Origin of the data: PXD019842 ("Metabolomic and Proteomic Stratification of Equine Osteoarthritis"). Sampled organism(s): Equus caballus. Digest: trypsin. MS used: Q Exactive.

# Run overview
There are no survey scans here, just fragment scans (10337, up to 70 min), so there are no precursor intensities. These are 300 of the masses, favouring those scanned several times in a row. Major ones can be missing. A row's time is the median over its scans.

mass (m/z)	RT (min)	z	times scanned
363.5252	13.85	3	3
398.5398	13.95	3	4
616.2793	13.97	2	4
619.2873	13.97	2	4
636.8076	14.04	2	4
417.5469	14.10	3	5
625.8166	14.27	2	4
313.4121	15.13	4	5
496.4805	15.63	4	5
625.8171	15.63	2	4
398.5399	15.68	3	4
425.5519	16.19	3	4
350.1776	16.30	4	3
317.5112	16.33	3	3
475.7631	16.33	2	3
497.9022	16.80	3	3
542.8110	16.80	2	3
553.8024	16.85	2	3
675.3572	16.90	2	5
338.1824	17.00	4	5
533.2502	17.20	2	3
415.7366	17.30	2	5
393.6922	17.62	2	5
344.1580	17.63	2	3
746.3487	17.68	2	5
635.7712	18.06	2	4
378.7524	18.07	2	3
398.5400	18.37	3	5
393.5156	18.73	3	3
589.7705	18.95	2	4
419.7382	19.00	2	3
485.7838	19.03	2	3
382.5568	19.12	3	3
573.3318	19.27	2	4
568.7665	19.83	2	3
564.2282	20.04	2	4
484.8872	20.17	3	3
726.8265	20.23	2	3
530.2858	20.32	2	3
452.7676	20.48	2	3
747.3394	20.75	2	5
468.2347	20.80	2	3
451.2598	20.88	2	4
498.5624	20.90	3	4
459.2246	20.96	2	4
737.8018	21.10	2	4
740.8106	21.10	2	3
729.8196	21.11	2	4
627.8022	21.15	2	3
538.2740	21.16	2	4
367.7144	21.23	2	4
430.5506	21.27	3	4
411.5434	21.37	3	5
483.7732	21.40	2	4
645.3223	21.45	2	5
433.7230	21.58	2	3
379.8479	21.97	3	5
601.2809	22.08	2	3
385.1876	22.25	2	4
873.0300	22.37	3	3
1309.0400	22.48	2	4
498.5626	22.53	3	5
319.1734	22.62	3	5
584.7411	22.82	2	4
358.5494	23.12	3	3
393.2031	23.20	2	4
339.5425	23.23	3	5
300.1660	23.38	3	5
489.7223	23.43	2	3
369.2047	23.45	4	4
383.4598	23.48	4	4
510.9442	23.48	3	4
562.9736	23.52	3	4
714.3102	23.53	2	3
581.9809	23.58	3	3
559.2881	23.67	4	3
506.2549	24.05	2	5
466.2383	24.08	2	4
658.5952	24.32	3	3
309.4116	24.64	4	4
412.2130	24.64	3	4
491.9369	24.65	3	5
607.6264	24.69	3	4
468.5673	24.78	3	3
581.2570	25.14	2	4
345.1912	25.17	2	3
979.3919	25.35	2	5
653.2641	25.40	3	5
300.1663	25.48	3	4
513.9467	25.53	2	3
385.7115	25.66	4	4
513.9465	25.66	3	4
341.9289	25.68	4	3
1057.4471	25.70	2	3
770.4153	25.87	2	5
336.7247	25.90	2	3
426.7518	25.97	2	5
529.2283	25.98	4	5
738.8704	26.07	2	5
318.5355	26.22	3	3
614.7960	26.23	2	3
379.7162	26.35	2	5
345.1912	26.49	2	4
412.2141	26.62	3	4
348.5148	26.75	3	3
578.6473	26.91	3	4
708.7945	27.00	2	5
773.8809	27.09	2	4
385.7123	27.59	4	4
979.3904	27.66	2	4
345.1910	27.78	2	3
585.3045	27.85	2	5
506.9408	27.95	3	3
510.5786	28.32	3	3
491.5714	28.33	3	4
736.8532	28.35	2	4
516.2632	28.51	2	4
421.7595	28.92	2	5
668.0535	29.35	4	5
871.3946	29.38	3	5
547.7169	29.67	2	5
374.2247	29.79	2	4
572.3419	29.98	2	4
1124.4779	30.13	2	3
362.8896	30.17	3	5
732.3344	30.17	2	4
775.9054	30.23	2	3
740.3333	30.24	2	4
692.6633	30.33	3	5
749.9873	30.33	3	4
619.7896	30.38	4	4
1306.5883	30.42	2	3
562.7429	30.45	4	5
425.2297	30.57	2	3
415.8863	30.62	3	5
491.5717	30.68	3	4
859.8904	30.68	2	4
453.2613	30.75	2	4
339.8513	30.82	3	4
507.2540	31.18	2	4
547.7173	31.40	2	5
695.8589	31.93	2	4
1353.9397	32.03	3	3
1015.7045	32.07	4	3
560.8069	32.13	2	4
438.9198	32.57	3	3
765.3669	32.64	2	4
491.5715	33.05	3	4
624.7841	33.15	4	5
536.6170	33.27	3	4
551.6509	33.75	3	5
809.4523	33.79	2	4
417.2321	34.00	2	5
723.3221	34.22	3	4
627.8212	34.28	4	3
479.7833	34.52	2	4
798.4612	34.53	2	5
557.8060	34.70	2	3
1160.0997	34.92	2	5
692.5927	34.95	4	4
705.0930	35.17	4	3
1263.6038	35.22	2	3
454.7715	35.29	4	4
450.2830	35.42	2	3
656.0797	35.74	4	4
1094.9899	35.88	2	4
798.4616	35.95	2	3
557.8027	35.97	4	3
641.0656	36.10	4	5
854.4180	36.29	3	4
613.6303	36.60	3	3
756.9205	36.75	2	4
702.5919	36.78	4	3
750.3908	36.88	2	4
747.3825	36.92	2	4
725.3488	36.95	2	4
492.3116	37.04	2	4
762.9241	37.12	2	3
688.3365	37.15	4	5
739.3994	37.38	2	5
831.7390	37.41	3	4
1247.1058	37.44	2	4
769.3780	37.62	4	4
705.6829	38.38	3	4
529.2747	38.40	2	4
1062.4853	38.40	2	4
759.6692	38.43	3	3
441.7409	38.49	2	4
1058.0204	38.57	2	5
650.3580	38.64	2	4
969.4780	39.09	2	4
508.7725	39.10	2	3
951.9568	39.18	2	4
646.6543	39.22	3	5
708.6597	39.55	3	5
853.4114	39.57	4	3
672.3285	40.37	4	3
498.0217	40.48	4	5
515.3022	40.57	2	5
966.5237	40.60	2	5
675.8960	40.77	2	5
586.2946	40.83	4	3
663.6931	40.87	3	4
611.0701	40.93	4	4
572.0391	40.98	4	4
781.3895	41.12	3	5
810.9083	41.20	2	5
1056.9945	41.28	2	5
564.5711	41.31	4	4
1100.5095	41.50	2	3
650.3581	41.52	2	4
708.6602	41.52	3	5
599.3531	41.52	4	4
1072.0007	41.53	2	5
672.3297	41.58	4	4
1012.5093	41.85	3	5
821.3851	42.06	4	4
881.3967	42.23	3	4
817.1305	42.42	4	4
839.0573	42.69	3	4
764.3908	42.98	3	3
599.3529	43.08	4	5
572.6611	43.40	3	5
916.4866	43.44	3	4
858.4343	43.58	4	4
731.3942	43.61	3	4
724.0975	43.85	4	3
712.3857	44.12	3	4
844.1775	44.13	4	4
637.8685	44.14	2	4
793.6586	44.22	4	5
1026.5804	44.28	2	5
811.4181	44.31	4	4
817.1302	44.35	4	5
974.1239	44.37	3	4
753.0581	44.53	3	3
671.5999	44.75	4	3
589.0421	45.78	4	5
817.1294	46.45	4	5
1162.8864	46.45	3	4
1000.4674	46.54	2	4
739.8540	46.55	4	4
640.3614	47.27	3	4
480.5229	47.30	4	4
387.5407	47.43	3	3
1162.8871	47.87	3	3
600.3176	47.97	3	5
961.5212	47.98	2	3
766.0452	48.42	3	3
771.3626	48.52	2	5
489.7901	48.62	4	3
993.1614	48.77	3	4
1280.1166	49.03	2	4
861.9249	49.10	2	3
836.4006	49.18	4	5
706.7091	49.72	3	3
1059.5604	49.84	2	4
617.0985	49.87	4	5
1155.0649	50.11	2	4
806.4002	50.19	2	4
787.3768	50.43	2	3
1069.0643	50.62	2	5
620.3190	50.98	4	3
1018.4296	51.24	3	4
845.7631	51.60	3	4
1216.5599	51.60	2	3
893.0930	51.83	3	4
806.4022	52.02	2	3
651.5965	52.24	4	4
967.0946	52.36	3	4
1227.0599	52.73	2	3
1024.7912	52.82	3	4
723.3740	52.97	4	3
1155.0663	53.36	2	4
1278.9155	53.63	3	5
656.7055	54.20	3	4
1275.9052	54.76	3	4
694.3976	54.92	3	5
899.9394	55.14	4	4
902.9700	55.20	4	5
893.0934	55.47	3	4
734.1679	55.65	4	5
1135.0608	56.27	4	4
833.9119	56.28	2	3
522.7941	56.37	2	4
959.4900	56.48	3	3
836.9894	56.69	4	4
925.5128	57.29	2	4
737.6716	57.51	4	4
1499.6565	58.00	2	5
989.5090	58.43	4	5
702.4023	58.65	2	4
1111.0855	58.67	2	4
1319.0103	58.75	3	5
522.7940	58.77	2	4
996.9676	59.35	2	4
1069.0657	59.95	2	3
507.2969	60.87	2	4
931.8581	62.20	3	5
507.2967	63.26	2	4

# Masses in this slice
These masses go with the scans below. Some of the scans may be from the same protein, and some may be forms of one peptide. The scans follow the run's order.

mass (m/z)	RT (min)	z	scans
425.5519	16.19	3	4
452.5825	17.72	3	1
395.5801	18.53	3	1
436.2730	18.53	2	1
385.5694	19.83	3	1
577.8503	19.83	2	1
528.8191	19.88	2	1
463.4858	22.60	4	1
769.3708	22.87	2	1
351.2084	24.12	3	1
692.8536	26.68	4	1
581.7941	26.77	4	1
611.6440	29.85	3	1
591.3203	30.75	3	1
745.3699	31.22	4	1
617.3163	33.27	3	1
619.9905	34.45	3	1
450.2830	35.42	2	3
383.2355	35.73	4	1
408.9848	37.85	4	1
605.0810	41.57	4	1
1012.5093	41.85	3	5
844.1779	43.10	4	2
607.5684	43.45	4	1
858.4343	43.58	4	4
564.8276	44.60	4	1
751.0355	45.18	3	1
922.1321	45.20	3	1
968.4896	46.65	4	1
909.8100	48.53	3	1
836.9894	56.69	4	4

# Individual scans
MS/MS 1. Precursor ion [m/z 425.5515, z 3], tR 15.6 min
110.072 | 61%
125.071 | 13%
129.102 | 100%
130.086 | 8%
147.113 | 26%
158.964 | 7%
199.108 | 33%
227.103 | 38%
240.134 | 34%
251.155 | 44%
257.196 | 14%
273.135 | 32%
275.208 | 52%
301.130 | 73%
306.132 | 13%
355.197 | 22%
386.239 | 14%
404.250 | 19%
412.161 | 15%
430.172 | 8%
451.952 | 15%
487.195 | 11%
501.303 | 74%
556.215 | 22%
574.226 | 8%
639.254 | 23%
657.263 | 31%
Ions assigned: y1 at 147.113 | y2 at 275.208 | y3 at 404.250 | y4 at 501.303 | y4++ at 251.155 | b2 at 301.130 | b3 at 430.172 | b4 at 487.195 | b5 at 574.226 | y1-H2O at 129.102 | y1-NH3 at 130.086 | y2-H2O at 257.196 | y3-H2O at 386.239 | b3-H2O at 412.161 | b5-H2O at 556.215 | b6-H2O at 657.263 | a2 at 273.135 | int. PE-CO at 199.108 | int. PE at 227.103 | int. PEK at 355.197 | immonium H at 110.072
Peptide matches:
* HYEGSTVPEKK 99%
From: Haptoglobin (LOC100067869, F6XWM5)

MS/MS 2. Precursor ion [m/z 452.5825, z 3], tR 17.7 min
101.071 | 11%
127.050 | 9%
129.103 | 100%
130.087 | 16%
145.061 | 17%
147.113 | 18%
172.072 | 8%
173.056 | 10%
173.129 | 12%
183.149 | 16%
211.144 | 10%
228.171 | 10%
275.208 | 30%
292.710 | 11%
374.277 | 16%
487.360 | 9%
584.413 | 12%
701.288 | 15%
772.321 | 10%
Ions assigned: y1 at 147.113 | y2 at 275.208 | y3 at 374.277 | y4 at 487.360 | y5 at 584.413 | y5++ at 292.710 | b2 at 173.056 | b6 at 701.288 | b7 at 772.321 | y1-H2O at 129.103 | y1-NH3 at 130.087 | a2 at 145.061 | int. PI-CO at 183.149 | int. PI at 211.144 | int. VK at 228.171 | immonium Q at 101.071
Peptide matches:
* DGQERDAPIVKK 99%
From: Fibronectin (FN1, Q28377)

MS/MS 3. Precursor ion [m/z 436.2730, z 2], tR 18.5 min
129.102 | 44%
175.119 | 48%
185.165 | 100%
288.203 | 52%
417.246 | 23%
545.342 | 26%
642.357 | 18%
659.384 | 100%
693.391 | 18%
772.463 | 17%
Ions assigned: y1 at 175.119 | y2 at 288.203 | y3 at 417.246 | y4 at 545.342 | y5 at 659.384 | y6 at 772.463 | y5-NH3 at 642.357 | a2 at 185.165
Peptide matches:
* VINKELR 99%
From: Apolipoprotein D (APOD, A0A9L0SZP4)

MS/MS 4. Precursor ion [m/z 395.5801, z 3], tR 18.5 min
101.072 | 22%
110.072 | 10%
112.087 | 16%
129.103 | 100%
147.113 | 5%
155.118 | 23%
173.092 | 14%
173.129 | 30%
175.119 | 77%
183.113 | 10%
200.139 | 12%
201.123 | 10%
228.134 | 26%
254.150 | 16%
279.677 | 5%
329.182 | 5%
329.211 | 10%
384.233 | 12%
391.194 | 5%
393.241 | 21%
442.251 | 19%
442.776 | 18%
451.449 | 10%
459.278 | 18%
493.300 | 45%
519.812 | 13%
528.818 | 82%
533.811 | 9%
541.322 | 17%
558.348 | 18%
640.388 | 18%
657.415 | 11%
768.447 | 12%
Ions assigned: y1 at 175.119 | y4 at 459.278 | y5 at 558.348 | y5++ at 279.677 | y6 at 657.415 | y6++ at 329.211 | y7++ at 393.241 | y8++ at 442.776 | y9++ at 493.300 | y10++ at 528.818 | b2 at 200.139 | y4-NH3 at 442.251 | y5-NH3 at 541.322 | y6-NH3 at 640.388 | y7-NH3 at 768.447 | y10-H2O++ at 519.812 | b2-NH3 at 183.113 | int. AT at 173.092 | int. TV-CO at 173.129 | int. TV at 201.123 | int. VQ at 228.134 | int. TVQ at 329.182 | int. VAGR at 384.233 | immonium Q at 101.072 | immonium R-NH3 at 112.087
Peptide matches:
* KATVQVVAGRR 99%
From: Thiol proteinase inhibitor (KNG1, F7C0D9)

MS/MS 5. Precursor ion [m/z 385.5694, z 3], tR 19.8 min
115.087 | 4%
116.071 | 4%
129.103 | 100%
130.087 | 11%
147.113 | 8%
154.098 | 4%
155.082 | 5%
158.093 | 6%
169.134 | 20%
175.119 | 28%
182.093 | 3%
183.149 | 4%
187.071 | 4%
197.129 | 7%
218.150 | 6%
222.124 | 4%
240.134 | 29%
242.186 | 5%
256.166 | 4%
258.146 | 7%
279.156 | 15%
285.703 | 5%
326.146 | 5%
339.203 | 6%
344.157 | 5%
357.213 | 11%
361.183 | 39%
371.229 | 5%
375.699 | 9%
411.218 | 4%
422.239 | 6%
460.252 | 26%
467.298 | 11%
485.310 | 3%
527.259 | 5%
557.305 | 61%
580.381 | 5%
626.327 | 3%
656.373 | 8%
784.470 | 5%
Ions assigned: y1 at 175.119 | y3 at 361.183 | y4 at 460.252 | y5 at 557.305 | y5++ at 279.156 | y6 at 656.373 | y7 at 784.470 | b2 at 242.186 | b3 at 371.229 | y1-NH3 at 158.093 | y3-NH3 at 344.157 | b5-H2O at 580.381 | int. VP-CO at 169.134 | int. GE at 187.071 | int. VP at 197.129 | int. KE-H2O at 240.134 | int. KE at 258.146 | int. EKV-H2O at 339.203 | int. EKV at 357.213 | int. KEKV at 485.310
Peptide matches:
* LKEKVPVGER 98%
From: Haptoglobin (LOC100067869, F6XWM5)

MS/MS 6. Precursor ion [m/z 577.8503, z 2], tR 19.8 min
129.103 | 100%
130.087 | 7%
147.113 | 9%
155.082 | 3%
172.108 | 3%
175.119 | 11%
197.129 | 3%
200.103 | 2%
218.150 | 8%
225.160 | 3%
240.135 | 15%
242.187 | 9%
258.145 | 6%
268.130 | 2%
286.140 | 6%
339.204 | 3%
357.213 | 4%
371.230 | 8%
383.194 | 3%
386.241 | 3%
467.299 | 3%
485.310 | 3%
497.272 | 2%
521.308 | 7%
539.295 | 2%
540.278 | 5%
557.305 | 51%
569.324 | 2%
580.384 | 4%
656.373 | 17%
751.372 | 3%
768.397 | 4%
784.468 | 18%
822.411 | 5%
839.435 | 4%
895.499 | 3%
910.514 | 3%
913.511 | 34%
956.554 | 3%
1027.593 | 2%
Same neutral mass as scan 5, in a different charge state and at about the same time. Shared peaks include scan 5's b2, b3, y1, y5, y6 and y7.
Ions assigned: y1 at 175.119 | y5 at 557.305 | y6 at 656.373 | y7 at 784.468 | y8 at 913.511 | y9++ at 521.308 | b2 at 242.187 | b3 at 371.230 | y5-H2O at 539.295 | y5-NH3 at 540.278 | y8-H2O at 895.499 | b2-NH3 at 225.160 | b5-H2O at 580.384 | int. VP at 197.129 | int. KE-H2O at 240.135 | int. KE at 258.145 | int. VGE-H2O at 268.130 | int. VGE at 286.140 | int. EKV-H2O at 339.204 | int. EKV at 357.213 | int. PVGE at 383.194 | int. KEK at 386.241 | int. KEKV at 485.310
Peptide matches:
* LKEKVPVGER 99%
From: Haptoglobin (LOC100067869, F6XWM5)
Probable co-eluting peptide: QAISRPDAVAK, charge 2, m/z 578.33; its peaks: y1 at 147.113 | b2 at 200.103 | y2 at 218.150 | b7 at 768.397 | b8 at 839.435 | y9 at 956.554 | y10 at 1027.593

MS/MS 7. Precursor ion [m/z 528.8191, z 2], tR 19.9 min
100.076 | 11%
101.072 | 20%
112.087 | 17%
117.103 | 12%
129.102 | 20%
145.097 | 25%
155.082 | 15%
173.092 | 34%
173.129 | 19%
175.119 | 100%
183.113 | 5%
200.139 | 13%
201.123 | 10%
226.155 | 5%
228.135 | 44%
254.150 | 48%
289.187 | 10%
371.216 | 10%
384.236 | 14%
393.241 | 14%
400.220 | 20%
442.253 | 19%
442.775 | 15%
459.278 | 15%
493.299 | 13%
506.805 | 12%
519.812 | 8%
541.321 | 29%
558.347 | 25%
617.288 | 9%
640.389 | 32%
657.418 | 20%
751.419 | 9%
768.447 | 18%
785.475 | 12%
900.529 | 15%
Compared with scan 4, this peptide measures about 128.09 Da lighter. Shared peaks include that scan's y1, y4, y5, y6, y7++, y8++ and y9++.
Ions assigned: y1 at 175.119 | y4 at 459.278 | y5 at 558.347 | y6 at 657.418 | y7 at 785.475 | y7++ at 393.241 | y8++ at 442.775 | y9++ at 493.299 | b2 at 173.092 | b4 at 400.220 | y3-NH3 at 371.216 | y4-NH3 at 442.253 | y5-NH3 at 541.321 | y6-NH3 at 640.389 | y7-NH3 at 768.447 | b2-H2O at 155.082 | b3-H2O at 254.150 | a2 at 145.097 | p-H2O++ at 519.812 | int. TV-CO at 173.129 | int. TV-H2O at 183.113 | int. VQ-CO at 200.139 | int. TV at 201.123 | int. VQ at 228.135 | int. VAGR at 384.236 | immonium Q at 101.072 | immonium R-NH3 at 112.087
Peptide matches:
* ATVQVVAGRR 99%
From: Thiol proteinase inhibitor (KNG1, F7C0D9)

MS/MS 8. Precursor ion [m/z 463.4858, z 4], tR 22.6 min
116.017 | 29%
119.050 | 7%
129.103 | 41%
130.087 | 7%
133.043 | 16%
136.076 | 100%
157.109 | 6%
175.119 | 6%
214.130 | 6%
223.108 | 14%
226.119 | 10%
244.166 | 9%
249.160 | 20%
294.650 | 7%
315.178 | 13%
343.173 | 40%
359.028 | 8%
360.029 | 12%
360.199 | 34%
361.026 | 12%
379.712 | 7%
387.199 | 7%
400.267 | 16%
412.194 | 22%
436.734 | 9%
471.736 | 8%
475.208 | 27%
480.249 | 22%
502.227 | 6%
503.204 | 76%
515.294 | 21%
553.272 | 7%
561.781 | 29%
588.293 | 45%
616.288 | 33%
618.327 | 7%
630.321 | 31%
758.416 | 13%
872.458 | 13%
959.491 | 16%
Ions assigned: y2 at 244.166 | y3 at 400.267 | y4 at 515.294 | y5 at 630.321 | y6 at 758.416 | y6++ at 379.712 | y7 at 872.458 | y7++ at 436.734 | y8 at 959.491 | y8++ at 480.249 | y9++ at 561.781 | y10++ at 618.327 | b2 at 214.130 | b3 at 343.173 | b4 at 503.204 | b5 at 616.288 | y1-H2O at 129.103 | y1-NH3 at 130.087 | y8-NH3++ at 471.736 | y9-NH3++ at 553.272 | a3 at 315.178 | a4 at 475.208 | a5 at 588.293 | immonium C(cam) at 133.043 | immonium Y at 136.076
Peptide matches:
* RGEC[+57.0215]IIYSNKDDRPK 99%
From: Afamin (AFM, F7B3I5)

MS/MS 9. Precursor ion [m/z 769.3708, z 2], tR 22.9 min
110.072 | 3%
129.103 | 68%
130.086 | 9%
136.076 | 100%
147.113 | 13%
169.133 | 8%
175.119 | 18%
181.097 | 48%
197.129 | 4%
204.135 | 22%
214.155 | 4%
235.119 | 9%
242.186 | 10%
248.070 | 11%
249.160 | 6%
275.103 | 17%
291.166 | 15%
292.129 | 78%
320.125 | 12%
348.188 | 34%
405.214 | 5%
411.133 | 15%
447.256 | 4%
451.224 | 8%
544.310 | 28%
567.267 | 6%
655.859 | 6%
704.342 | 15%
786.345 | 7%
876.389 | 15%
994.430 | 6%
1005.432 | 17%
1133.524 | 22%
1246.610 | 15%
Ions assigned: y1 at 147.113 | y2 at 204.135 | y3 at 291.166 | y4 at 348.188 | y5 at 447.256 | y6 at 544.310 | y7 at 704.342 | y9 at 876.389 | y10 at 1005.432 | y11 at 1133.524 | y11++ at 567.267 | y12 at 1246.610 | b2 at 292.129 | b3 at 405.214 | b8 at 994.430 | y1-H2O at 129.103 | y1-NH3 at 130.086 | b2-NH3 at 275.103 | int. PV-CO at 169.133 | int. PV at 197.129 | int. IK at 242.186 | immonium Y at 136.076
Peptide matches:
* YQIKEGDC[+57.0215]PVGSGK 99%
From: Thiol proteinase inhibitor (KNG1, F7C0D9)

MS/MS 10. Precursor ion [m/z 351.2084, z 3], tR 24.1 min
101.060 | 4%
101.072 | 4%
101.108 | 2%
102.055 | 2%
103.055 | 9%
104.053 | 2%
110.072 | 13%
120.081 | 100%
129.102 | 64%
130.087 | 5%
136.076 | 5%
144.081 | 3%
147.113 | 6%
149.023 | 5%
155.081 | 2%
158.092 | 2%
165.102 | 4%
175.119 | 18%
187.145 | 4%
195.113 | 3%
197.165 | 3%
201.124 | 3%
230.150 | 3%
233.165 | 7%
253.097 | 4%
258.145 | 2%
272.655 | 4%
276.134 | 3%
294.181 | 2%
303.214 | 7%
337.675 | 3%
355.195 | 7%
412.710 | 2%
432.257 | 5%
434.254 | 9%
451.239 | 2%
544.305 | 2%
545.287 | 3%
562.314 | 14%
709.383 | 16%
Ions assigned: y1 at 175.119 | y2 at 303.214 | y3 at 434.254 | y4 at 562.314 | y5 at 709.383 | y5++ at 355.195 | b2 at 230.150 | y1-NH3 at 158.092 | y4-H2O at 544.305 | y4-NH3 at 545.287 | int. FQ at 276.134 | immonium Q at 101.072 | immonium K at 101.108 | immonium M at 104.053 | immonium F at 120.081
Peptide matches:
* TKIFQMKR 99%
From: Alpha-2-macroglobulin (A2M, F6RI47)

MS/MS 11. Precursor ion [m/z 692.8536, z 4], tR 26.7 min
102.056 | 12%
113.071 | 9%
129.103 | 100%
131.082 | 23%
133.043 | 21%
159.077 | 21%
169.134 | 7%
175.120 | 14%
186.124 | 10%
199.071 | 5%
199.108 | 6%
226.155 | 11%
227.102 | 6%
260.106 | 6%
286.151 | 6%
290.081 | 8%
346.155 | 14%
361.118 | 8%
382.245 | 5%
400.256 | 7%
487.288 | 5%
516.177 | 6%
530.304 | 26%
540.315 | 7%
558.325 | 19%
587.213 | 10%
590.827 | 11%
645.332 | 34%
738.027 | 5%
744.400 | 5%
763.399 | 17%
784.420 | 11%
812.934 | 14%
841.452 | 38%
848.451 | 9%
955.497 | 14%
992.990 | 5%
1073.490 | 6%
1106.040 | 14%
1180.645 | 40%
Ions assigned: y1 at 175.120 | y4 at 530.304 | y5 at 645.332 | y6 at 744.400 | y7 at 841.452 | y8 at 955.497 | y10 at 1180.645 | y10++ at 590.827 | y13++ at 763.399 | y14++ at 812.934 | y15++ at 848.451 | y17++ at 992.990 | y19++ at 1106.040 | b2 at 159.077 | b6 at 558.325 | b8 at 784.420 | b10 at 1073.490 | y2-NH3 at 286.151 | b6-H2O at 540.315 | a2 at 131.082 | int. GK at 186.124 | int. PE-CO at 199.108 | int. KP at 226.155 | int. PE at 227.102 | int. VC[+57.0215] at 260.106 | int. EC[+57.0215] at 290.081 | int. C[+57.0215]GK at 346.155 | int. C[+57.0215]EA at 361.118 | int. GTKL at 400.256 | int. PEC[+57.0215]E at 516.177 | int. PEC[+57.0215]EA at 587.213 | immonium E at 102.056 | immonium C(cam) at 133.043
Peptide matches:
* ASGTKLPEC[+57.0215]EAVC[+57.0215]GKPKNPVDQVQR 99%
From: Haptoglobin (LOC100067869, F6XWM5)

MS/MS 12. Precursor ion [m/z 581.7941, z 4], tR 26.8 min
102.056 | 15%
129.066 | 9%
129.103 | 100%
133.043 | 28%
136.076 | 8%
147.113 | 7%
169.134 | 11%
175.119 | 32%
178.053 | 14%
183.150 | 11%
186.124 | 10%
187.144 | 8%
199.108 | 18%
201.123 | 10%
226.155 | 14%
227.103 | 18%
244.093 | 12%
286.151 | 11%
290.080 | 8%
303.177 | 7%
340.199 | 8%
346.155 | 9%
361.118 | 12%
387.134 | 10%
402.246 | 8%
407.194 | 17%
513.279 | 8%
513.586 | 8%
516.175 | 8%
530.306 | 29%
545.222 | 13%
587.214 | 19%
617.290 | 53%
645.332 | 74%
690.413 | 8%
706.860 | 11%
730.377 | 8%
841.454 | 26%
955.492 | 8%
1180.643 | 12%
Against scan 11, this peptide measures about 444.24 Da lighter. Shared peaks include that scan's y1, y4, y5, y7, y8 and y10.
Ions assigned: y1 at 175.119 | y2 at 303.177 | y3 at 402.246 | y4 at 530.306 | y5 at 645.332 | y7 at 841.454 | y8 at 955.492 | y10 at 1180.643 | y2-NH3 at 286.151 | y4-NH3 at 513.279 | a2 at 183.150 | int. PKN at 340.199 | int. C[+57.0215]GK at 346.155 | int. C[+57.0215]EA at 361.118 | int. PEC[+57.0215] at 387.134 | int. PEC[+57.0215]E at 516.175 | int. PEC[+57.0215]EA at 587.214 | immonium E at 102.056 | immonium C(cam) at 133.043
Peptide matches:
* LPEC[+57.0215]EAVC[+57.0215]GKPKNPVDQVQR 90%
From: Haptoglobin (LOC100067869, F6XWM5)

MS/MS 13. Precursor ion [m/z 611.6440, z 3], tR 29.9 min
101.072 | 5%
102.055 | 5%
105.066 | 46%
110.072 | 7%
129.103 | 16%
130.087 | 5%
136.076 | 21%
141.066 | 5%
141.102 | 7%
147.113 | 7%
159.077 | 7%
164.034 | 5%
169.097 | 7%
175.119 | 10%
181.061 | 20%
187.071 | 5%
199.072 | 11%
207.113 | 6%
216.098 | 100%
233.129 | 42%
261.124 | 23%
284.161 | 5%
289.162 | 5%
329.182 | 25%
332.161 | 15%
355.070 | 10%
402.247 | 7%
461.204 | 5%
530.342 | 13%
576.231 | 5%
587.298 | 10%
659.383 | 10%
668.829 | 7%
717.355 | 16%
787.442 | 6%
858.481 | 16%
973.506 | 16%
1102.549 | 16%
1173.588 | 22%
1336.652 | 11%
Ions assigned: y1 at 175.119 | y2 at 289.162 | y3 at 402.247 | y4 at 530.342 | y5 at 659.383 | y6 at 787.442 | y7 at 858.481 | y8 at 973.506 | y9 at 1102.549 | y10 at 1173.588 | y10++ at 587.298 | y11 at 1336.652 | y11++ at 668.829 | y12++ at 717.355 | b2 at 216.098 | b3 at 329.182 | b2-NH3 at 199.072 | int. AP-CO at 141.102 | int. DA-CO at 159.077 | int. AP at 169.097 | int. DA at 187.071 | int. PY-CO at 233.129 | int. PY at 261.124 | int. APY at 332.161 | int. PYAE at 461.204 | int. PYAED at 576.231 | immonium Q at 101.072 | immonium E at 102.055 | immonium Y at 136.076
Peptide matches:
* SQLAPYAEDAQEKLNR 99%
From: Apolipoprotein A-IV (APOA4, A0A5F5PEE6)

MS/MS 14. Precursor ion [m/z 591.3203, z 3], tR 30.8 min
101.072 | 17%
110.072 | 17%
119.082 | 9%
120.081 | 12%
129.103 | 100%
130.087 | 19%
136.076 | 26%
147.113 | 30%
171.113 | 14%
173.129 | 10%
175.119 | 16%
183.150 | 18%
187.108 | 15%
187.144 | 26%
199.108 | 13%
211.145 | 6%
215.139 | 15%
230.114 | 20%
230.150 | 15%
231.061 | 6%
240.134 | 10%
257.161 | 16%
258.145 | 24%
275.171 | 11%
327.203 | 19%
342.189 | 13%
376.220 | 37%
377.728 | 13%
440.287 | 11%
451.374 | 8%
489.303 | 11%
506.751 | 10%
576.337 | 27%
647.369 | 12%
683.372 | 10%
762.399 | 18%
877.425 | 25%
Ions assigned: y1 at 147.113 | y2 at 275.171 | y3 at 376.220 | y4 at 489.303 | y5 at 576.337 | y6 at 647.369 | y7 at 762.399 | y8 at 877.425 | b2 at 211.145 | b4 at 440.287 | y1-H2O at 129.103 | y1-NH3 at 130.087 | y2-H2O at 257.161 | y2-NH3 at 258.145 | a2 at 183.150 | int. PTK at 327.203 | int. PTKLQD at 683.372 | immonium Q at 101.072
Peptide matches:
* LPTKLQDVDDASITQK 99%
From: Afamin (AFM, F7B3I5)

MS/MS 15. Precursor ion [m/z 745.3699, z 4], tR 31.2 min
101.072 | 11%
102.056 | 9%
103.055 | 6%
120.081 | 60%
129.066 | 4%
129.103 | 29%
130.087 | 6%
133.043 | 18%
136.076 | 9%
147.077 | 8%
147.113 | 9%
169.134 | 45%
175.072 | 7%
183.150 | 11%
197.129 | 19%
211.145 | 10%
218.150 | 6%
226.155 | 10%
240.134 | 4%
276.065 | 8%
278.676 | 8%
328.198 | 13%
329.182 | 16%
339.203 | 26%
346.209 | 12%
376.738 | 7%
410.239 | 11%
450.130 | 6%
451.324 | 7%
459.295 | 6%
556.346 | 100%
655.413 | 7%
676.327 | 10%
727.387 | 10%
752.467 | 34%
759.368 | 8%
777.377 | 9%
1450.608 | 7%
Ions assigned: y1 at 147.113 | y2 at 218.150 | y3 at 346.209 | y4 at 459.295 | y5 at 556.346 | y5++ at 278.676 | y6 at 655.413 | y7 at 752.467 | y7++ at 376.738 | b2 at 175.072 | b4 at 450.130 | b13 at 1450.608 | y1-H2O at 129.103 | y1-NH3 at 130.087 | y3-H2O at 328.198 | y3-NH3 at 329.182 | a2 at 147.077 | int. PV-CO at 169.134 | int. PI-CO at 183.150 | int. PV at 197.129 | int. PI at 211.145 | int. PK at 226.155 | int. C[+57.0215]D at 276.065 | int. PIQ at 339.203 | int. PIQA at 410.239 | int. PKDSTF at 676.327 | immonium Q at 101.072 | immonium E at 102.056 | immonium F at 120.081 | immonium C(cam) at 133.043
Peptide matches:
* SSC[+57.0215]DQLEKSNAETPKDSTFTPVPIQAK 90%
From: Angiotensinogen (AGT, F6W4R2)

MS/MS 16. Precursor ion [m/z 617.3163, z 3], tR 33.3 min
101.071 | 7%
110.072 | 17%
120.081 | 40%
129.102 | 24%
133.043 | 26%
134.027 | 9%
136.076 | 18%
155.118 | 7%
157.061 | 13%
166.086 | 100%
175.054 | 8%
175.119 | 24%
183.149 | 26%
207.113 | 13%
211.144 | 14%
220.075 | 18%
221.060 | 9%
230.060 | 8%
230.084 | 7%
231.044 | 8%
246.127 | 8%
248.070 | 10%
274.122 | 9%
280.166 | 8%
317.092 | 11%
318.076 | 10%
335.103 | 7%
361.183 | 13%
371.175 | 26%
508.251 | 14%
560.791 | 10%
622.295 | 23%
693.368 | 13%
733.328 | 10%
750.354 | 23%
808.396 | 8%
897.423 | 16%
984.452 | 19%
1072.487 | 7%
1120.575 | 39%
Ions assigned: y1 at 175.119 | y6 at 693.368 | y7 at 808.396 | y10 at 1120.575 | y10++ at 560.791 | b3-CH4SO at 280.166 | immonium Q at 101.071 | immonium C(cam) at 133.043 | immonium Y at 136.076
Peptide matches:
* VM[+15.9949]PIC[+57.0215]LPSKDYAQVGR 90%
From: Haptoglobin (LOC100067869, F6XWM5)
Probable co-eluting peptide: C[+57.0215]SSFQNFGER, charge 2, m/z 616.26; its peaks: b2 at 248.070 | b3 at 335.103 | y3 at 361.183 | y4 at 508.251 | y5 at 622.295 | y6 at 750.354 | y7 at 897.423 | y8 at 984.452

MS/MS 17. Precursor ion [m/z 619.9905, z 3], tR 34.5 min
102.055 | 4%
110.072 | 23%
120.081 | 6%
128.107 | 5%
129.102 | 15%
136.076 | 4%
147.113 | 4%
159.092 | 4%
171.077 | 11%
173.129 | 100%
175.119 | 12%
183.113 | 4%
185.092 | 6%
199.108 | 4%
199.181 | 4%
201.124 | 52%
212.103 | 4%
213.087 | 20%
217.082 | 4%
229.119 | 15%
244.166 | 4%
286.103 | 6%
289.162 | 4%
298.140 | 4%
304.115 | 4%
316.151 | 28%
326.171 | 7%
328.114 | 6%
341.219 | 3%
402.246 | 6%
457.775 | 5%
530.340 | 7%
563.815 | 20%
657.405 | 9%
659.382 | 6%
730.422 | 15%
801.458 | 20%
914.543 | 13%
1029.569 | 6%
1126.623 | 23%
Ions assigned: y1 at 175.119 | y2 at 289.162 | y3 at 402.246 | y4 at 530.340 | y5 at 659.382 | y6 at 730.422 | y7 at 801.458 | y8 at 914.543 | y8++ at 457.775 | y9 at 1029.569 | y10 at 1126.623 | y10++ at 563.815 | b2 at 201.124 | b3 at 316.151 | b2-H2O at 183.113 | b3-H2O at 298.140 | a2 at 173.129 | int. DP-CO at 185.092 | int. DP at 213.087 | int. TD at 217.082 | int. LD at 229.119 | int. STD-H2O at 286.103 | int. STD at 304.115 | int. PDL at 326.171 | int. DPD at 328.114 | immonium E at 102.055
Peptide matches:
* SLDLSTDPDLAAEKINR 99%
From: Angiotensinogen (AGT, F6W4R2)

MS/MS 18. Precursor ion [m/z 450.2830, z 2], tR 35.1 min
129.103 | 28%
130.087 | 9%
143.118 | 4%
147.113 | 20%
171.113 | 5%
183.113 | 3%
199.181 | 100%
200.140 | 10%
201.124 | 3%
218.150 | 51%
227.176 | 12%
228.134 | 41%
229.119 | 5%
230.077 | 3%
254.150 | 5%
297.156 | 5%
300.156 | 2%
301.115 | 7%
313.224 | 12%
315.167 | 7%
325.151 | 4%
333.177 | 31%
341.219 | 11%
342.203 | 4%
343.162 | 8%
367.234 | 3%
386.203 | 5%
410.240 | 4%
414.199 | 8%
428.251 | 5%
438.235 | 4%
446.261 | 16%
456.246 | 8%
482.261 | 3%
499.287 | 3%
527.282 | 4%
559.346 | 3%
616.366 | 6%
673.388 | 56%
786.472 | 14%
Ions assigned: y1 at 147.113 | y2 at 218.150 | y3 at 333.177 | y4 at 446.261 | y5 at 559.346 | y6 at 616.366 | y7 at 673.388 | y8 at 786.472 | b2 at 227.176 | b4 at 341.219 | y1-H2O at 129.103 | y1-NH3 at 130.087 | y2-H2O at 200.140 | y2-NH3 at 201.124 | y3-H2O at 315.167 | y4-H2O at 428.251 | a2 at 199.181 | a4 at 313.224 | int. IG-CO at 143.118 | int. IG at 171.113 | int. IGG at 228.134 | int. LD at 229.119 | int. LDA at 300.156 | int. LLD at 342.203
Peptide matches:
* IIGGLLDAK 99%
From: Haptoglobin (LOC100067869, F6XWM5)

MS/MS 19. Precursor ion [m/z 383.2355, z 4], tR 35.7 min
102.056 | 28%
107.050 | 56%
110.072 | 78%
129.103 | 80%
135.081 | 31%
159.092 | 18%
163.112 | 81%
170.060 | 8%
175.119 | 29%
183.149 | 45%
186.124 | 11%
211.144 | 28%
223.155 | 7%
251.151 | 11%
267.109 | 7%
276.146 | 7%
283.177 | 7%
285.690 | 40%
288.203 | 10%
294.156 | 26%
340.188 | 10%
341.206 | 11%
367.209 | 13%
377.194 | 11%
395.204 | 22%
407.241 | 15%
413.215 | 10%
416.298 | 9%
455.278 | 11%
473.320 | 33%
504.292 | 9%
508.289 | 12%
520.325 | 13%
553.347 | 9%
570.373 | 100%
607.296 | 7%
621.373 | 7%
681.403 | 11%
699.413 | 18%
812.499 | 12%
Ions assigned: y1 at 175.119 | y2 at 288.203 | y3 at 416.298 | y4 at 473.320 | y5 at 570.373 | y5++ at 285.690 | y6 at 699.413 | y7 at 812.499 | y8++ at 455.278 | b4 at 395.204 | b5 at 508.289 | b6 at 621.373 | y5-NH3 at 553.347 | y6-H2O at 681.403 | y6-H2O++ at 341.206 | b4-H2O at 377.194 | a4 at 367.209 | int. LP-CO at 183.149 | int. GK at 186.124 | int. LP at 211.144 | int. HI-CO at 223.155 | int. HI at 251.151 | int. PGK at 283.177 | int. GVH at 294.156 | int. PLE at 340.188 | int. GVHI at 407.241 | immonium E at 102.056 | immonium H at 110.072
Peptide matches:
* TGVHILPLEPGKLR 99%
From: Alpha-2-macroglobulin (A2M, F6QAD8)

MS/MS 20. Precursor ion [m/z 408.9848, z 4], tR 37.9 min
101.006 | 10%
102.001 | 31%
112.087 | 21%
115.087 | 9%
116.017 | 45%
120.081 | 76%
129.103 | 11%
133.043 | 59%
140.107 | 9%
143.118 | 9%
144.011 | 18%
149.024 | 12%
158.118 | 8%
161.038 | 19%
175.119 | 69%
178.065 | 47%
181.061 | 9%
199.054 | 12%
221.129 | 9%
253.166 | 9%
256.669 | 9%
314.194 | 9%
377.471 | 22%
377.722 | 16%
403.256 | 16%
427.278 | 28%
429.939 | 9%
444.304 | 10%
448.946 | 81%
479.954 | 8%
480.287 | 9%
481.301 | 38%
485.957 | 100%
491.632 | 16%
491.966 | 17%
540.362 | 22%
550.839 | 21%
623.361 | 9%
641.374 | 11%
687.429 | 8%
Ions assigned: y1 at 175.119 | y3 at 444.304 | y6++ at 403.256 | y8++ at 481.301 | y11+++ at 429.939 | y12+++ at 448.946 | y13+++ at 491.632 | y2-NH3 at 314.194 | y3-NH3 at 427.278 | y4-NH3 at 540.362 | y5-NH3 at 687.429 | y9-NH3++ at 550.839 | a1 at 133.043 | immonium R-NH3 at 112.087 | immonium F at 120.081 | y13+++ iso1 at 491.966
Peptide matches:
* C[+57.0215]QGGLRGVTFLLRR 99%
From: Alpha-1-B glycoprotein (A1BG, F6VJR6)

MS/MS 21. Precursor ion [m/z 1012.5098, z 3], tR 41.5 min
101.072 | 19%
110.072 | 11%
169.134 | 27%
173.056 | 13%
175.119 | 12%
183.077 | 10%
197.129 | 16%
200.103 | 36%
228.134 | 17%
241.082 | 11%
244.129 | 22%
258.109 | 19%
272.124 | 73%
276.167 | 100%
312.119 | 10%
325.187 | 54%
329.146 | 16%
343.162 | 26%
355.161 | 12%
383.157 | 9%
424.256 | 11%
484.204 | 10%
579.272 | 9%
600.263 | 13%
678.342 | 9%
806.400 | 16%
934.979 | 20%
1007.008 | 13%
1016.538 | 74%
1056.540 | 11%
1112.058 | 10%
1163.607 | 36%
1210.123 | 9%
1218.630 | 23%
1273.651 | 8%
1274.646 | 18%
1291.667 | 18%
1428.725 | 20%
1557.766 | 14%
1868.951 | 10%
Ions assigned: y1 at 175.119 | y2 at 276.167 | y5 at 579.272 | y6 at 678.342 | y8 at 806.400 | y10 at 1016.538 | y11 at 1163.607 | y12 at 1291.667 | y13 at 1428.725 | y14 at 1557.766 | y17 at 1868.951 | y17++ at 934.979 | y19++ at 1007.008 | y20++ at 1056.540 | y23++ at 1218.630 | b2 at 173.056 | b3 at 272.124 | b4 at 343.162 | b6 at 600.263 | y12-H2O at 1273.651 | y12-NH3 at 1274.646 | y21-NH3++ at 1112.058 | y23-NH3++ at 1210.123 | a3 at 244.129 | int. PV-CO at 169.134 | int. PV at 197.129 | int. AQ at 200.103 | int. VQ at 228.134 | int. QE at 258.109 | int. PVQ at 325.187 | int. AQE at 329.146 | int. QEP at 355.161 | int. PVQV at 424.256 | immonium Q at 101.072 | immonium H at 110.072
Peptide matches:
* DGVAQEPVQVGSPTIEHQFPLGAVTSDTR 99%
From: Alpha-1-B glycoprotein (A1BG, F6VJR6)

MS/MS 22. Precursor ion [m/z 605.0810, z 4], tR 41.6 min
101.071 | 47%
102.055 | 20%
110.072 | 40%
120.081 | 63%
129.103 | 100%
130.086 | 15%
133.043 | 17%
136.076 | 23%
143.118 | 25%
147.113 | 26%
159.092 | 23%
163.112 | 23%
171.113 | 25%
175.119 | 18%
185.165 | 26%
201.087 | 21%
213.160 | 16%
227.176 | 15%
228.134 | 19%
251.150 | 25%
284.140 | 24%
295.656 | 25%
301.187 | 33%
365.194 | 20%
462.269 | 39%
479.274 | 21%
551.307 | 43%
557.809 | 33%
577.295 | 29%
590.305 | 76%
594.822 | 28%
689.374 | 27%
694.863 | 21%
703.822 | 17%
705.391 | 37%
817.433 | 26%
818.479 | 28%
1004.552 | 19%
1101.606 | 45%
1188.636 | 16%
Ions assigned: y1 at 175.119 | y4 at 462.269 | y5 at 577.295 | y6 at 705.391 | y7 at 818.479 | y8 at 1004.552 | y9 at 1101.606 | y9++ at 551.307 | y10 at 1188.636 | y10++ at 594.822 | y12++ at 694.863 | b2 at 251.150 | b4 at 365.194 | b6 at 590.305 | b6++ at 295.656 | b7 at 689.374 | b8 at 817.433 | int. VA-CO at 143.118 | int. VA at 171.113 | int. LV-CO at 185.165 | int. AE at 201.087 | int. LV at 213.160 | int. QV at 228.134 | int. PW at 284.140 | immonium Q at 101.071 | immonium E at 102.055 | immonium H at 110.072 | immonium W at 159.092
Peptide matches:
* LHGGPQVQLVAESPWLKDSLSR 99%
From: C4a anaphylatoxin (LOC100059239, A0A9L0R7H5)

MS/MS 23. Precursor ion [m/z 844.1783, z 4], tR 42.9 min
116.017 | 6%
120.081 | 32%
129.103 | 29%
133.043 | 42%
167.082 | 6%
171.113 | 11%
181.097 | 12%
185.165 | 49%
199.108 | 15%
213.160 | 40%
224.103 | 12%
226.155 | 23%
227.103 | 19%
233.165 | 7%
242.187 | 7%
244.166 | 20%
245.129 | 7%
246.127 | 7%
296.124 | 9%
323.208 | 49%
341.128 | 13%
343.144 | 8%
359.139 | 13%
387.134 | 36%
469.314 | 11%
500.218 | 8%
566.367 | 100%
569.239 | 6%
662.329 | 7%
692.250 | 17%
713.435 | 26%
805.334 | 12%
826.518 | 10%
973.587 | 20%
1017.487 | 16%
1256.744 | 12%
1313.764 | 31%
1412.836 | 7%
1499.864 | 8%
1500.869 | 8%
Ions assigned: y2 at 244.166 | y4 at 469.314 | y5 at 566.367 | y6 at 713.435 | y7 at 826.518 | y8 at 973.587 | y11 at 1256.744 | y12 at 1313.764 | y13 at 1412.836 | y14 at 1499.864 | b2 at 213.160 | b9 at 1017.487 | y1-H2O at 129.103 | y2-H2O at 226.155 | a2 at 185.165 | int. PT-CO at 171.113 | int. PT-H2O at 181.097 | int. PT at 199.108 | int. PE at 227.103 | int. IK at 242.187 | int. FP at 245.129 | int. PPK at 323.208 | int. C[+57.0215]PT-H2O at 341.128 | int. C[+57.0215]PT at 359.139 | int. C[+57.0215]PE at 387.134 | int. PEC[+57.0215]L at 500.218 | immonium F at 120.081 | immonium C(cam) at 133.043 | y14 iso1 at 1500.869
Peptide matches:
* IVIKEC[+57.0215]GGC[+57.0215]PTC[+57.0215]PEC[+57.0215]LSVGPSVFIFPPKPK 90%
From: Ig-like domain-containing protein (H9GZT5)

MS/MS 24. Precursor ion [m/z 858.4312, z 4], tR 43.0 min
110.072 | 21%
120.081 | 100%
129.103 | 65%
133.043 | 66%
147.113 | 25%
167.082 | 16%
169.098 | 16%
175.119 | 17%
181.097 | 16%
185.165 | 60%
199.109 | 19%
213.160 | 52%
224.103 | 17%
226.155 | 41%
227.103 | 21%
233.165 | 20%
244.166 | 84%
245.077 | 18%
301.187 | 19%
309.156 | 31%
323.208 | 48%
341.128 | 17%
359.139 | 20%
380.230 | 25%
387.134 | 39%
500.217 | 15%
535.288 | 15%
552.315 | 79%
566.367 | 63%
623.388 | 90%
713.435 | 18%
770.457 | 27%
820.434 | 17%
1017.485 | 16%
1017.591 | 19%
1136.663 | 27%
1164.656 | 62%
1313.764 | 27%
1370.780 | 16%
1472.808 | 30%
Ions assigned: y1 at 147.113 | y2 at 244.166 | y5 at 623.388 | y6 at 770.457 | y11 at 1313.764 | y12 at 1370.780 | b2 at 213.160 | b9 at 1017.485 | y1-H2O at 129.103 | y2-H2O at 226.155 | a2 at 185.165 | int. C[+57.0215]PT-H2O at 341.128 | int. C[+57.0215]PT at 359.139 | int. PPK[+57.0215] at 380.230 | int. C[+57.0215]PE at 387.134 | int. PEC[+57.0215]L at 500.217 | immonium F at 120.081 | immonium C(cam) at 133.043
Peptide matches:
* IVIKEC[+57.0215]GGC[+57.0215]PTC[+57.0215]PEC[+57.0215]LSVGPSVFIFPPK[+57.0215]PK 30%
From: Ig-like domain-containing protein (H9GZT5), if the peptide is right

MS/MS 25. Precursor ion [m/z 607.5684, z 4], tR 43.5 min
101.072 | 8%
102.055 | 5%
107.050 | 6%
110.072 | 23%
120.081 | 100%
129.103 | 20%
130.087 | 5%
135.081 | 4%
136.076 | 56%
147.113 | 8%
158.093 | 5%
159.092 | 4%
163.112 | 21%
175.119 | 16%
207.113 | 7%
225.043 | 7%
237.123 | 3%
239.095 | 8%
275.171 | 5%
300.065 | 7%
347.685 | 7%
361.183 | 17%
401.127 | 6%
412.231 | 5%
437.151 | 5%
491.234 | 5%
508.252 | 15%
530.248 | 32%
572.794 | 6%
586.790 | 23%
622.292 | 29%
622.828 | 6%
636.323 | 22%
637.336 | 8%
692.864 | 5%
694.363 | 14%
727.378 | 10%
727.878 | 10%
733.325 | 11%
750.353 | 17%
Ions assigned: y1 at 147.113 | y3 at 275.171 | y4 at 412.231 | y6 at 637.336 | y7 at 694.363 | y7++ at 347.685 | b8++ at 530.248 | b9++ at 586.790 | b10++ at 636.323 | b11++ at 692.864 | y1-H2O at 129.103 | y1-NH3 at 130.087 | b12-H2O++ at 727.378 | int. PQHAG at 491.234 | immonium Q at 101.072 | immonium H at 110.072 | immonium Y at 136.076 | immonium W at 159.092 | b12-H2O++ iso1 at 727.878
Peptide matches:
* AQH[+57.0215]RHWADLVLSYVGPQHAGK 15%
* AQHRH[+57.0215]WADLVLSYVGPQHAGK 15%
* [+57.0215]-AQHRHWADLVLSYVGPQHAGK 5%
Too few site-determining ions to place the modification firmly.
From: Alpha-1-B glycoprotein (A1BG, F6VJR6), if the peptide is right

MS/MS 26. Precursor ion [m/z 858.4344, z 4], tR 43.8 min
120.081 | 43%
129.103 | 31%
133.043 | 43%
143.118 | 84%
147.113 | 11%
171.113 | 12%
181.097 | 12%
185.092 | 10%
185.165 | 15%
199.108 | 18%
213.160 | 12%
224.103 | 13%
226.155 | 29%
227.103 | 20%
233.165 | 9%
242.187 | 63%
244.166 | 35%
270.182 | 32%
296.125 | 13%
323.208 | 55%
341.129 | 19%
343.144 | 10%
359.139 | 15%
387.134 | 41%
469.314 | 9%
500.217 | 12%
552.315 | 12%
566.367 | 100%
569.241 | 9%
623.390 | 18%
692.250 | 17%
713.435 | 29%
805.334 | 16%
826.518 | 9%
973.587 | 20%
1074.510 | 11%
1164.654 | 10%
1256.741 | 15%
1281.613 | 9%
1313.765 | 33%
Ions assigned: y1 at 147.113 | y2 at 244.166 | y4 at 469.314 | y5 at 566.367 | y6 at 713.435 | y7 at 826.518 | y8 at 973.587 | y11 at 1256.741 | y12 at 1313.765 | b1 at 171.113 | b2 at 270.182 | b9 at 1074.510 | y1-H2O at 129.103 | y2-H2O at 226.155 | a1 at 143.118 | a2 at 242.187 | int. PT-H2O at 181.097 | int. PS at 185.092 | int. VI-CO at 185.165 | int. PT at 199.108 | int. VI at 213.160 | int. PE at 227.103 | int. PPK at 323.208 | int. C[+57.0215]PT-H2O at 341.129 | int. C[+57.0215]PT at 359.139 | int. C[+57.0215]PE at 387.134 | int. PEC[+57.0215]L at 500.217 | immonium F at 120.081 | immonium C(cam) at 133.043
Peptide matches:
* [+57.0215]-IVIKEC[+57.0215]GGC[+57.0215]PTC[+57.0215]PEC[+57.0215]LSVGPSVFIFPPKPK 35%
From: Ig-like domain-containing protein (H9GZT5), if the peptide is right

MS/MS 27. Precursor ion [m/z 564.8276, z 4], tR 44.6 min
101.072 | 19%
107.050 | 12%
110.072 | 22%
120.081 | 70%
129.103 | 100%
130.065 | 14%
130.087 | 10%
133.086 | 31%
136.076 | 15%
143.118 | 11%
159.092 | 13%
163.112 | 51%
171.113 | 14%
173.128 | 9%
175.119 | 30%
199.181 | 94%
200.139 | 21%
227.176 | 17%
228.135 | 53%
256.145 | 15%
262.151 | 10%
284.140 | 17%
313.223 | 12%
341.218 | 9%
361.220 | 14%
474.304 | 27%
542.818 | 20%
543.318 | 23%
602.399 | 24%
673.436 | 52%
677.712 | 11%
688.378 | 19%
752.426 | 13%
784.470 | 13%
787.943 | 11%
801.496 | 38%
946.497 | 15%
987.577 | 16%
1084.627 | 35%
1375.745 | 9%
Ions assigned: y1 at 175.119 | y2 at 262.151 | y3 at 361.220 | y4 at 474.304 | y5 at 602.399 | y6 at 673.436 | y7 at 801.496 | y8 at 987.577 | y9 at 1084.627 | y9++ at 542.818 | y12 at 1375.745 | y12++ at 688.378 | y13++ at 752.426 | y14++ at 787.943 | b2 at 227.176 | b4 at 341.218 | y7-NH3 at 784.470 | a2 at 199.181 | a4 at 313.223 | int. IG-CO at 143.118 | int. IG at 171.113 | int. AK at 200.139 | int. IGG at 228.135 | int. PW-CO at 256.145 | int. PW at 284.140 | immonium Q at 101.072 | immonium F at 120.081 | immonium W at 159.092 | y9++ iso1 at 543.318
Peptide matches:
* IIGGLLDAKGSFPWQAKLVSR 99%
From: Haptoglobin (LOC100067869, F6XWM5)

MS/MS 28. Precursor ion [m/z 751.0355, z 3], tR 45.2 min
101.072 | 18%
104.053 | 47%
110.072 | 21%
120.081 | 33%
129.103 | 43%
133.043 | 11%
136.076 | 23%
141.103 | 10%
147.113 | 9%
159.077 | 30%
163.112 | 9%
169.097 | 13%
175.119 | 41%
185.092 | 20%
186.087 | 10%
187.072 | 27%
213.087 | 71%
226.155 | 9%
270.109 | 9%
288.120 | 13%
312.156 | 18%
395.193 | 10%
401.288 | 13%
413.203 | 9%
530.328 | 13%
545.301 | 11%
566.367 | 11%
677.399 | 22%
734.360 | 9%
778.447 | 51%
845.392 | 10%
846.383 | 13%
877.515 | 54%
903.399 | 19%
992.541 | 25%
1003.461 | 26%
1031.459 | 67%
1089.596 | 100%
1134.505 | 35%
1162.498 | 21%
Ions assigned: y1 at 175.119 | y3 at 401.288 | y4 at 530.328 | y5 at 677.399 | y6 at 778.447 | y7 at 877.515 | y8 at 992.541 | y9 at 1089.596 | y9++ at 545.301 | b2 at 187.072 | b3 at 288.120 | b7 at 846.383 | b8 at 903.399 | b9 at 1031.459 | b10 at 1162.498 | b3-H2O at 270.109 | a2 at 159.077 | a9 at 1003.461 | a10 at 1134.505 | int. PD-CO at 185.092 | int. GQ at 186.087 | int. PD at 213.087 | int. PDV at 312.156 | int. PDVT at 413.203 | immonium Q at 101.072 | immonium M at 104.053 | immonium F at 120.081 | immonium C(cam) at 133.043
Peptide matches:
* DATLRC[+57.0215]EGQMPDVTFELLR 99%
From: Alpha-1-B glycoprotein (A1BG, F6VJR6)

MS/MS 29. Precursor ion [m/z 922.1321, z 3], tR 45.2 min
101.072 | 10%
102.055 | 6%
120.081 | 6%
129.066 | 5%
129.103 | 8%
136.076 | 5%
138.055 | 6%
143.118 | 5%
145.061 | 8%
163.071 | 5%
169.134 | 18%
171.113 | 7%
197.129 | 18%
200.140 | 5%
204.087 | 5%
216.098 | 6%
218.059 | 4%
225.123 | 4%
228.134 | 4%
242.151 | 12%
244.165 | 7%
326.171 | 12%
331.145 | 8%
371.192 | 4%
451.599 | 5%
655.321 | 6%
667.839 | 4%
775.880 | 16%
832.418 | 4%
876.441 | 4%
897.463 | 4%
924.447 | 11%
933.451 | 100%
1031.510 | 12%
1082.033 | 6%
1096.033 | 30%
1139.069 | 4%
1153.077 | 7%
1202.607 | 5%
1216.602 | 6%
Ions assigned: no assignments
Peptide matches: unidentified

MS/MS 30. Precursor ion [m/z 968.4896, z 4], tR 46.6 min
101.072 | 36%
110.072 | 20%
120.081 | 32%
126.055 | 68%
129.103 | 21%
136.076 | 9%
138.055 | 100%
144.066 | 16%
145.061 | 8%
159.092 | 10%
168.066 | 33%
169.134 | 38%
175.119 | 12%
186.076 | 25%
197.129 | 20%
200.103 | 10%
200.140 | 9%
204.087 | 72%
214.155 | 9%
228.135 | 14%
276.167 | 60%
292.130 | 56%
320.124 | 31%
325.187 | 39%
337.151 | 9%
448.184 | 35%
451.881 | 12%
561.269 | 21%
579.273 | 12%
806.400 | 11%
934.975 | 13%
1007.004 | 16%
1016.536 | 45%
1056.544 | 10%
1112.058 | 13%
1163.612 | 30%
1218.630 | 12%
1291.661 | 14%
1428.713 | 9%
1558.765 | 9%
Ions assigned: y1 at 175.119 | y2 at 276.167 | y5 at 579.273 | y8 at 806.400 | y10 at 1016.536 | y11 at 1163.612 | y12 at 1291.661 | y13 at 1428.713 | y17++ at 934.975 | y19++ at 1007.004 | y20++ at 1056.544 | y23++ at 1218.630 | b2 at 320.124 | b3 at 448.184 | b4 at 561.269 | y21-NH3++ at 1112.058 | a1 at 145.061 | a2 at 292.130 | int. PV-CO at 169.134 | int. PV at 197.129 | int. AQ at 200.103 | int. VQ-CO at 200.140 | int. VQ at 228.135 | int. PVQ at 325.187 | immonium Q at 101.072 | immonium H at 110.072 | immonium F at 120.081
Peptide matches:
* [+57.0215]-DFQLFKDGVAQEPVQVGSPTIEHQFPLGAVTSDTR 40%
From: Alpha-1-B glycoprotein (A1BG, F6VJR6), if the peptide is right

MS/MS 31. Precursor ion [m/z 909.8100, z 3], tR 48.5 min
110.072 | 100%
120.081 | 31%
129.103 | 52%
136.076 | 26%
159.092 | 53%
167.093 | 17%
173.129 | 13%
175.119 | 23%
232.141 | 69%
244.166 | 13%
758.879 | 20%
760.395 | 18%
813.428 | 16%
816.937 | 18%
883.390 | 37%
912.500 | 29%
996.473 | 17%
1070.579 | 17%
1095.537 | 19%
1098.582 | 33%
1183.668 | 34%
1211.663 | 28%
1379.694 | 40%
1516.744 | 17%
Ions assigned: y1 at 175.119 | y2 at 232.141 | y9 at 883.390 | y10 at 996.473 | y11 at 1095.537 | y15 at 1379.694 | y16 at 1516.744 | y16++ at 758.879 | b7 at 813.428 | b8 at 912.500 | b9 at 1098.582 | b10 at 1211.663 | b14++ at 760.395 | b15++ at 816.937 | a9 at 1070.579 | a10 at 1183.668 | immonium H at 110.072 | immonium Y at 136.076 | immonium W at 159.092
Peptide matches:
* ESRLPVMVWIHGGGLVLGGASTYDGR 90%
From: Carboxylic ester hydrolase (LOC100050685, A0A9L0SFT5)

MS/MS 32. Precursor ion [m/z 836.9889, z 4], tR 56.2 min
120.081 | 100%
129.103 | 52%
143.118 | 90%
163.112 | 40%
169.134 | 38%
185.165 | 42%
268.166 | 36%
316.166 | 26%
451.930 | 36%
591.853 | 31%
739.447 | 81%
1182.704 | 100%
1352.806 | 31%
Ions assigned: y7 at 739.447 | y11 at 1182.704 | y11++ at 591.853 | y13 at 1352.806 | a2 at 185.165 | int. PVA at 268.166 | int. PFA at 316.166 | immonium F at 120.081
Peptide matches:
* VLGKHVSLEGFAQPVAVFLGIPFAKPPLGSLR 60%
From: Carboxylic ester hydrolase (LOC100050685, A0A9L0SFT5), if the peptide is right

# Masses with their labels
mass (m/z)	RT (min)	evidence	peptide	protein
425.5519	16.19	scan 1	HYEGSTVPEKK	Haptoglobin (F6XWM5)
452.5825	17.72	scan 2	DGQERDAPIVKK	FN1
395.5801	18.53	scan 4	KATVQVVAGRR	KNG1
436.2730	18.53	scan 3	VINKELR	APOD
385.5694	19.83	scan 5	LKEKVPVGER	Haptoglobin (F6XWM5)
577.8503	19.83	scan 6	LKEKVPVGER	Haptoglobin (F6XWM5)
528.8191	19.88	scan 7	ATVQVVAGRR	KNG1
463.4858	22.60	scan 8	RGEC[+57.0215]IIYSNKDDRPK	AFM
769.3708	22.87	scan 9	YQIKEGDC[+57.0215]PVGSGK	KNG1
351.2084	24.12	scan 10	TKIFQMKR	A2M
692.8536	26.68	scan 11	ASGTKLPEC[+57.0215]EAVC[+57.0215]GKPKNPVDQVQR	Haptoglobin (F6XWM5)
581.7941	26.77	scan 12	LPEC[+57.0215]EAVC[+57.0215]GKPKNPVDQVQR	Haptoglobin (F6XWM5)
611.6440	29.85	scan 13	SQLAPYAEDAQEKLNR	APOA4
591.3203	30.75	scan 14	LPTKLQDVDDASITQK	AFM
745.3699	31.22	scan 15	SSC[+57.0215]DQLEKSNAETPKDSTFTPVPIQAK	AGT
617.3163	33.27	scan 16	VM[+15.9949]PIC[+57.0215]LPSKDYAQVGR	Haptoglobin (F6XWM5)
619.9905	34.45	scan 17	SLDLSTDPDLAAEKINR	AGT
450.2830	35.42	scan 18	IIGGLLDAK	Haptoglobin (F6XWM5)
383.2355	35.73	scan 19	TGVHILPLEPGKLR	A2M
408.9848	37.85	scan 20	C[+57.0215]QGGLRGVTFLLRR	A1BG
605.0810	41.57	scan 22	LHGGPQVQLVAESPWLKDSLSR	C4a anaphylatoxin (A0A9L0R7H5)
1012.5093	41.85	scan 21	DGVAQEPVQVGSPTIEHQFPLGAVTSDTR	A1BG
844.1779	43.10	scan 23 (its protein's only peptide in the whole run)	IVIKEC[+57.0215]GGC[+57.0215]PTC[+57.0215]PEC[+57.0215]LSVGPSVFIFPPKPK	Ig-like domain-containing protein (H9GZT5) (rests on one peptide)
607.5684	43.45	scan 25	AQH[+57.0215]RHWADLVLSYVGPQHAGK (only a guess)	A1BG, if the peptide is right
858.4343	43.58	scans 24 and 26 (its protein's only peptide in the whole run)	[+57.0215]-IVIKEC[+57.0215]GGC[+57.0215]PTC[+57.0215]PEC[+57.0215]LSVGPSVFIFPPKPK (only a guess)	Ig-like domain-containing protein (H9GZT5), if the peptide is right (rests on one peptide)
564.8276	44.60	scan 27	IIGGLLDAKGSFPWQAKLVSR	Haptoglobin (F6XWM5)
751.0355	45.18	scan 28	DATLRC[+57.0215]EGQMPDVTFELLR	A1BG
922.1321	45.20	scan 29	unknown	-
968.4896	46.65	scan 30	[+57.0215]-DFQLFKDGVAQEPVQVGSPTIEHQFPLGAVTSDTR (only a guess)	A1BG, if the peptide is right
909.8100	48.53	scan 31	ESRLPVMVWIHGGGLVLGGASTYDGR	Carboxylic ester hydrolase (A0A9L0SFT5)
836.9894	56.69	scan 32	VLGKHVSLEGFAQPVAVFLGIPFAKPPLGSLR (uncertain)	Carboxylic ester hydrolase (A0A9L0SFT5), if the peptide is right

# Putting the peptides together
- Scans 1, 5, 6, 11, 12, 16, 18 and 27: 7 peptides of Haptoglobin (LOC100067869, F6XWM5). These scans cover residues 97-142, 212-237 and 272-282 of its 366 residues.
- Scans 4, 7 and 9: 3 peptides of Thiol proteinase inhibitor (KNG1, F7C0D9). These scans cover residues 75-88 and 308-318 of its 429 residues.
- Scans 8 and 14: 2 peptides of Afamin (AFM, F7B3I5). These scans cover residues 22-37 and 310-324 of its 604 residues.
- Scans 15 and 17: 2 peptides of Angiotensinogen (AGT, F6W4R2). These scans cover residues 65-91 and 253-269 of its 499 residues.
- Scans 20, 21 and 28: 3 peptides of Alpha-1-B glycoprotein (A1BG, F6VJR6). These scans cover residues 63-91, 142-155 and 428-446 of its 506 residues. Scans 25 and 30 may belong here too.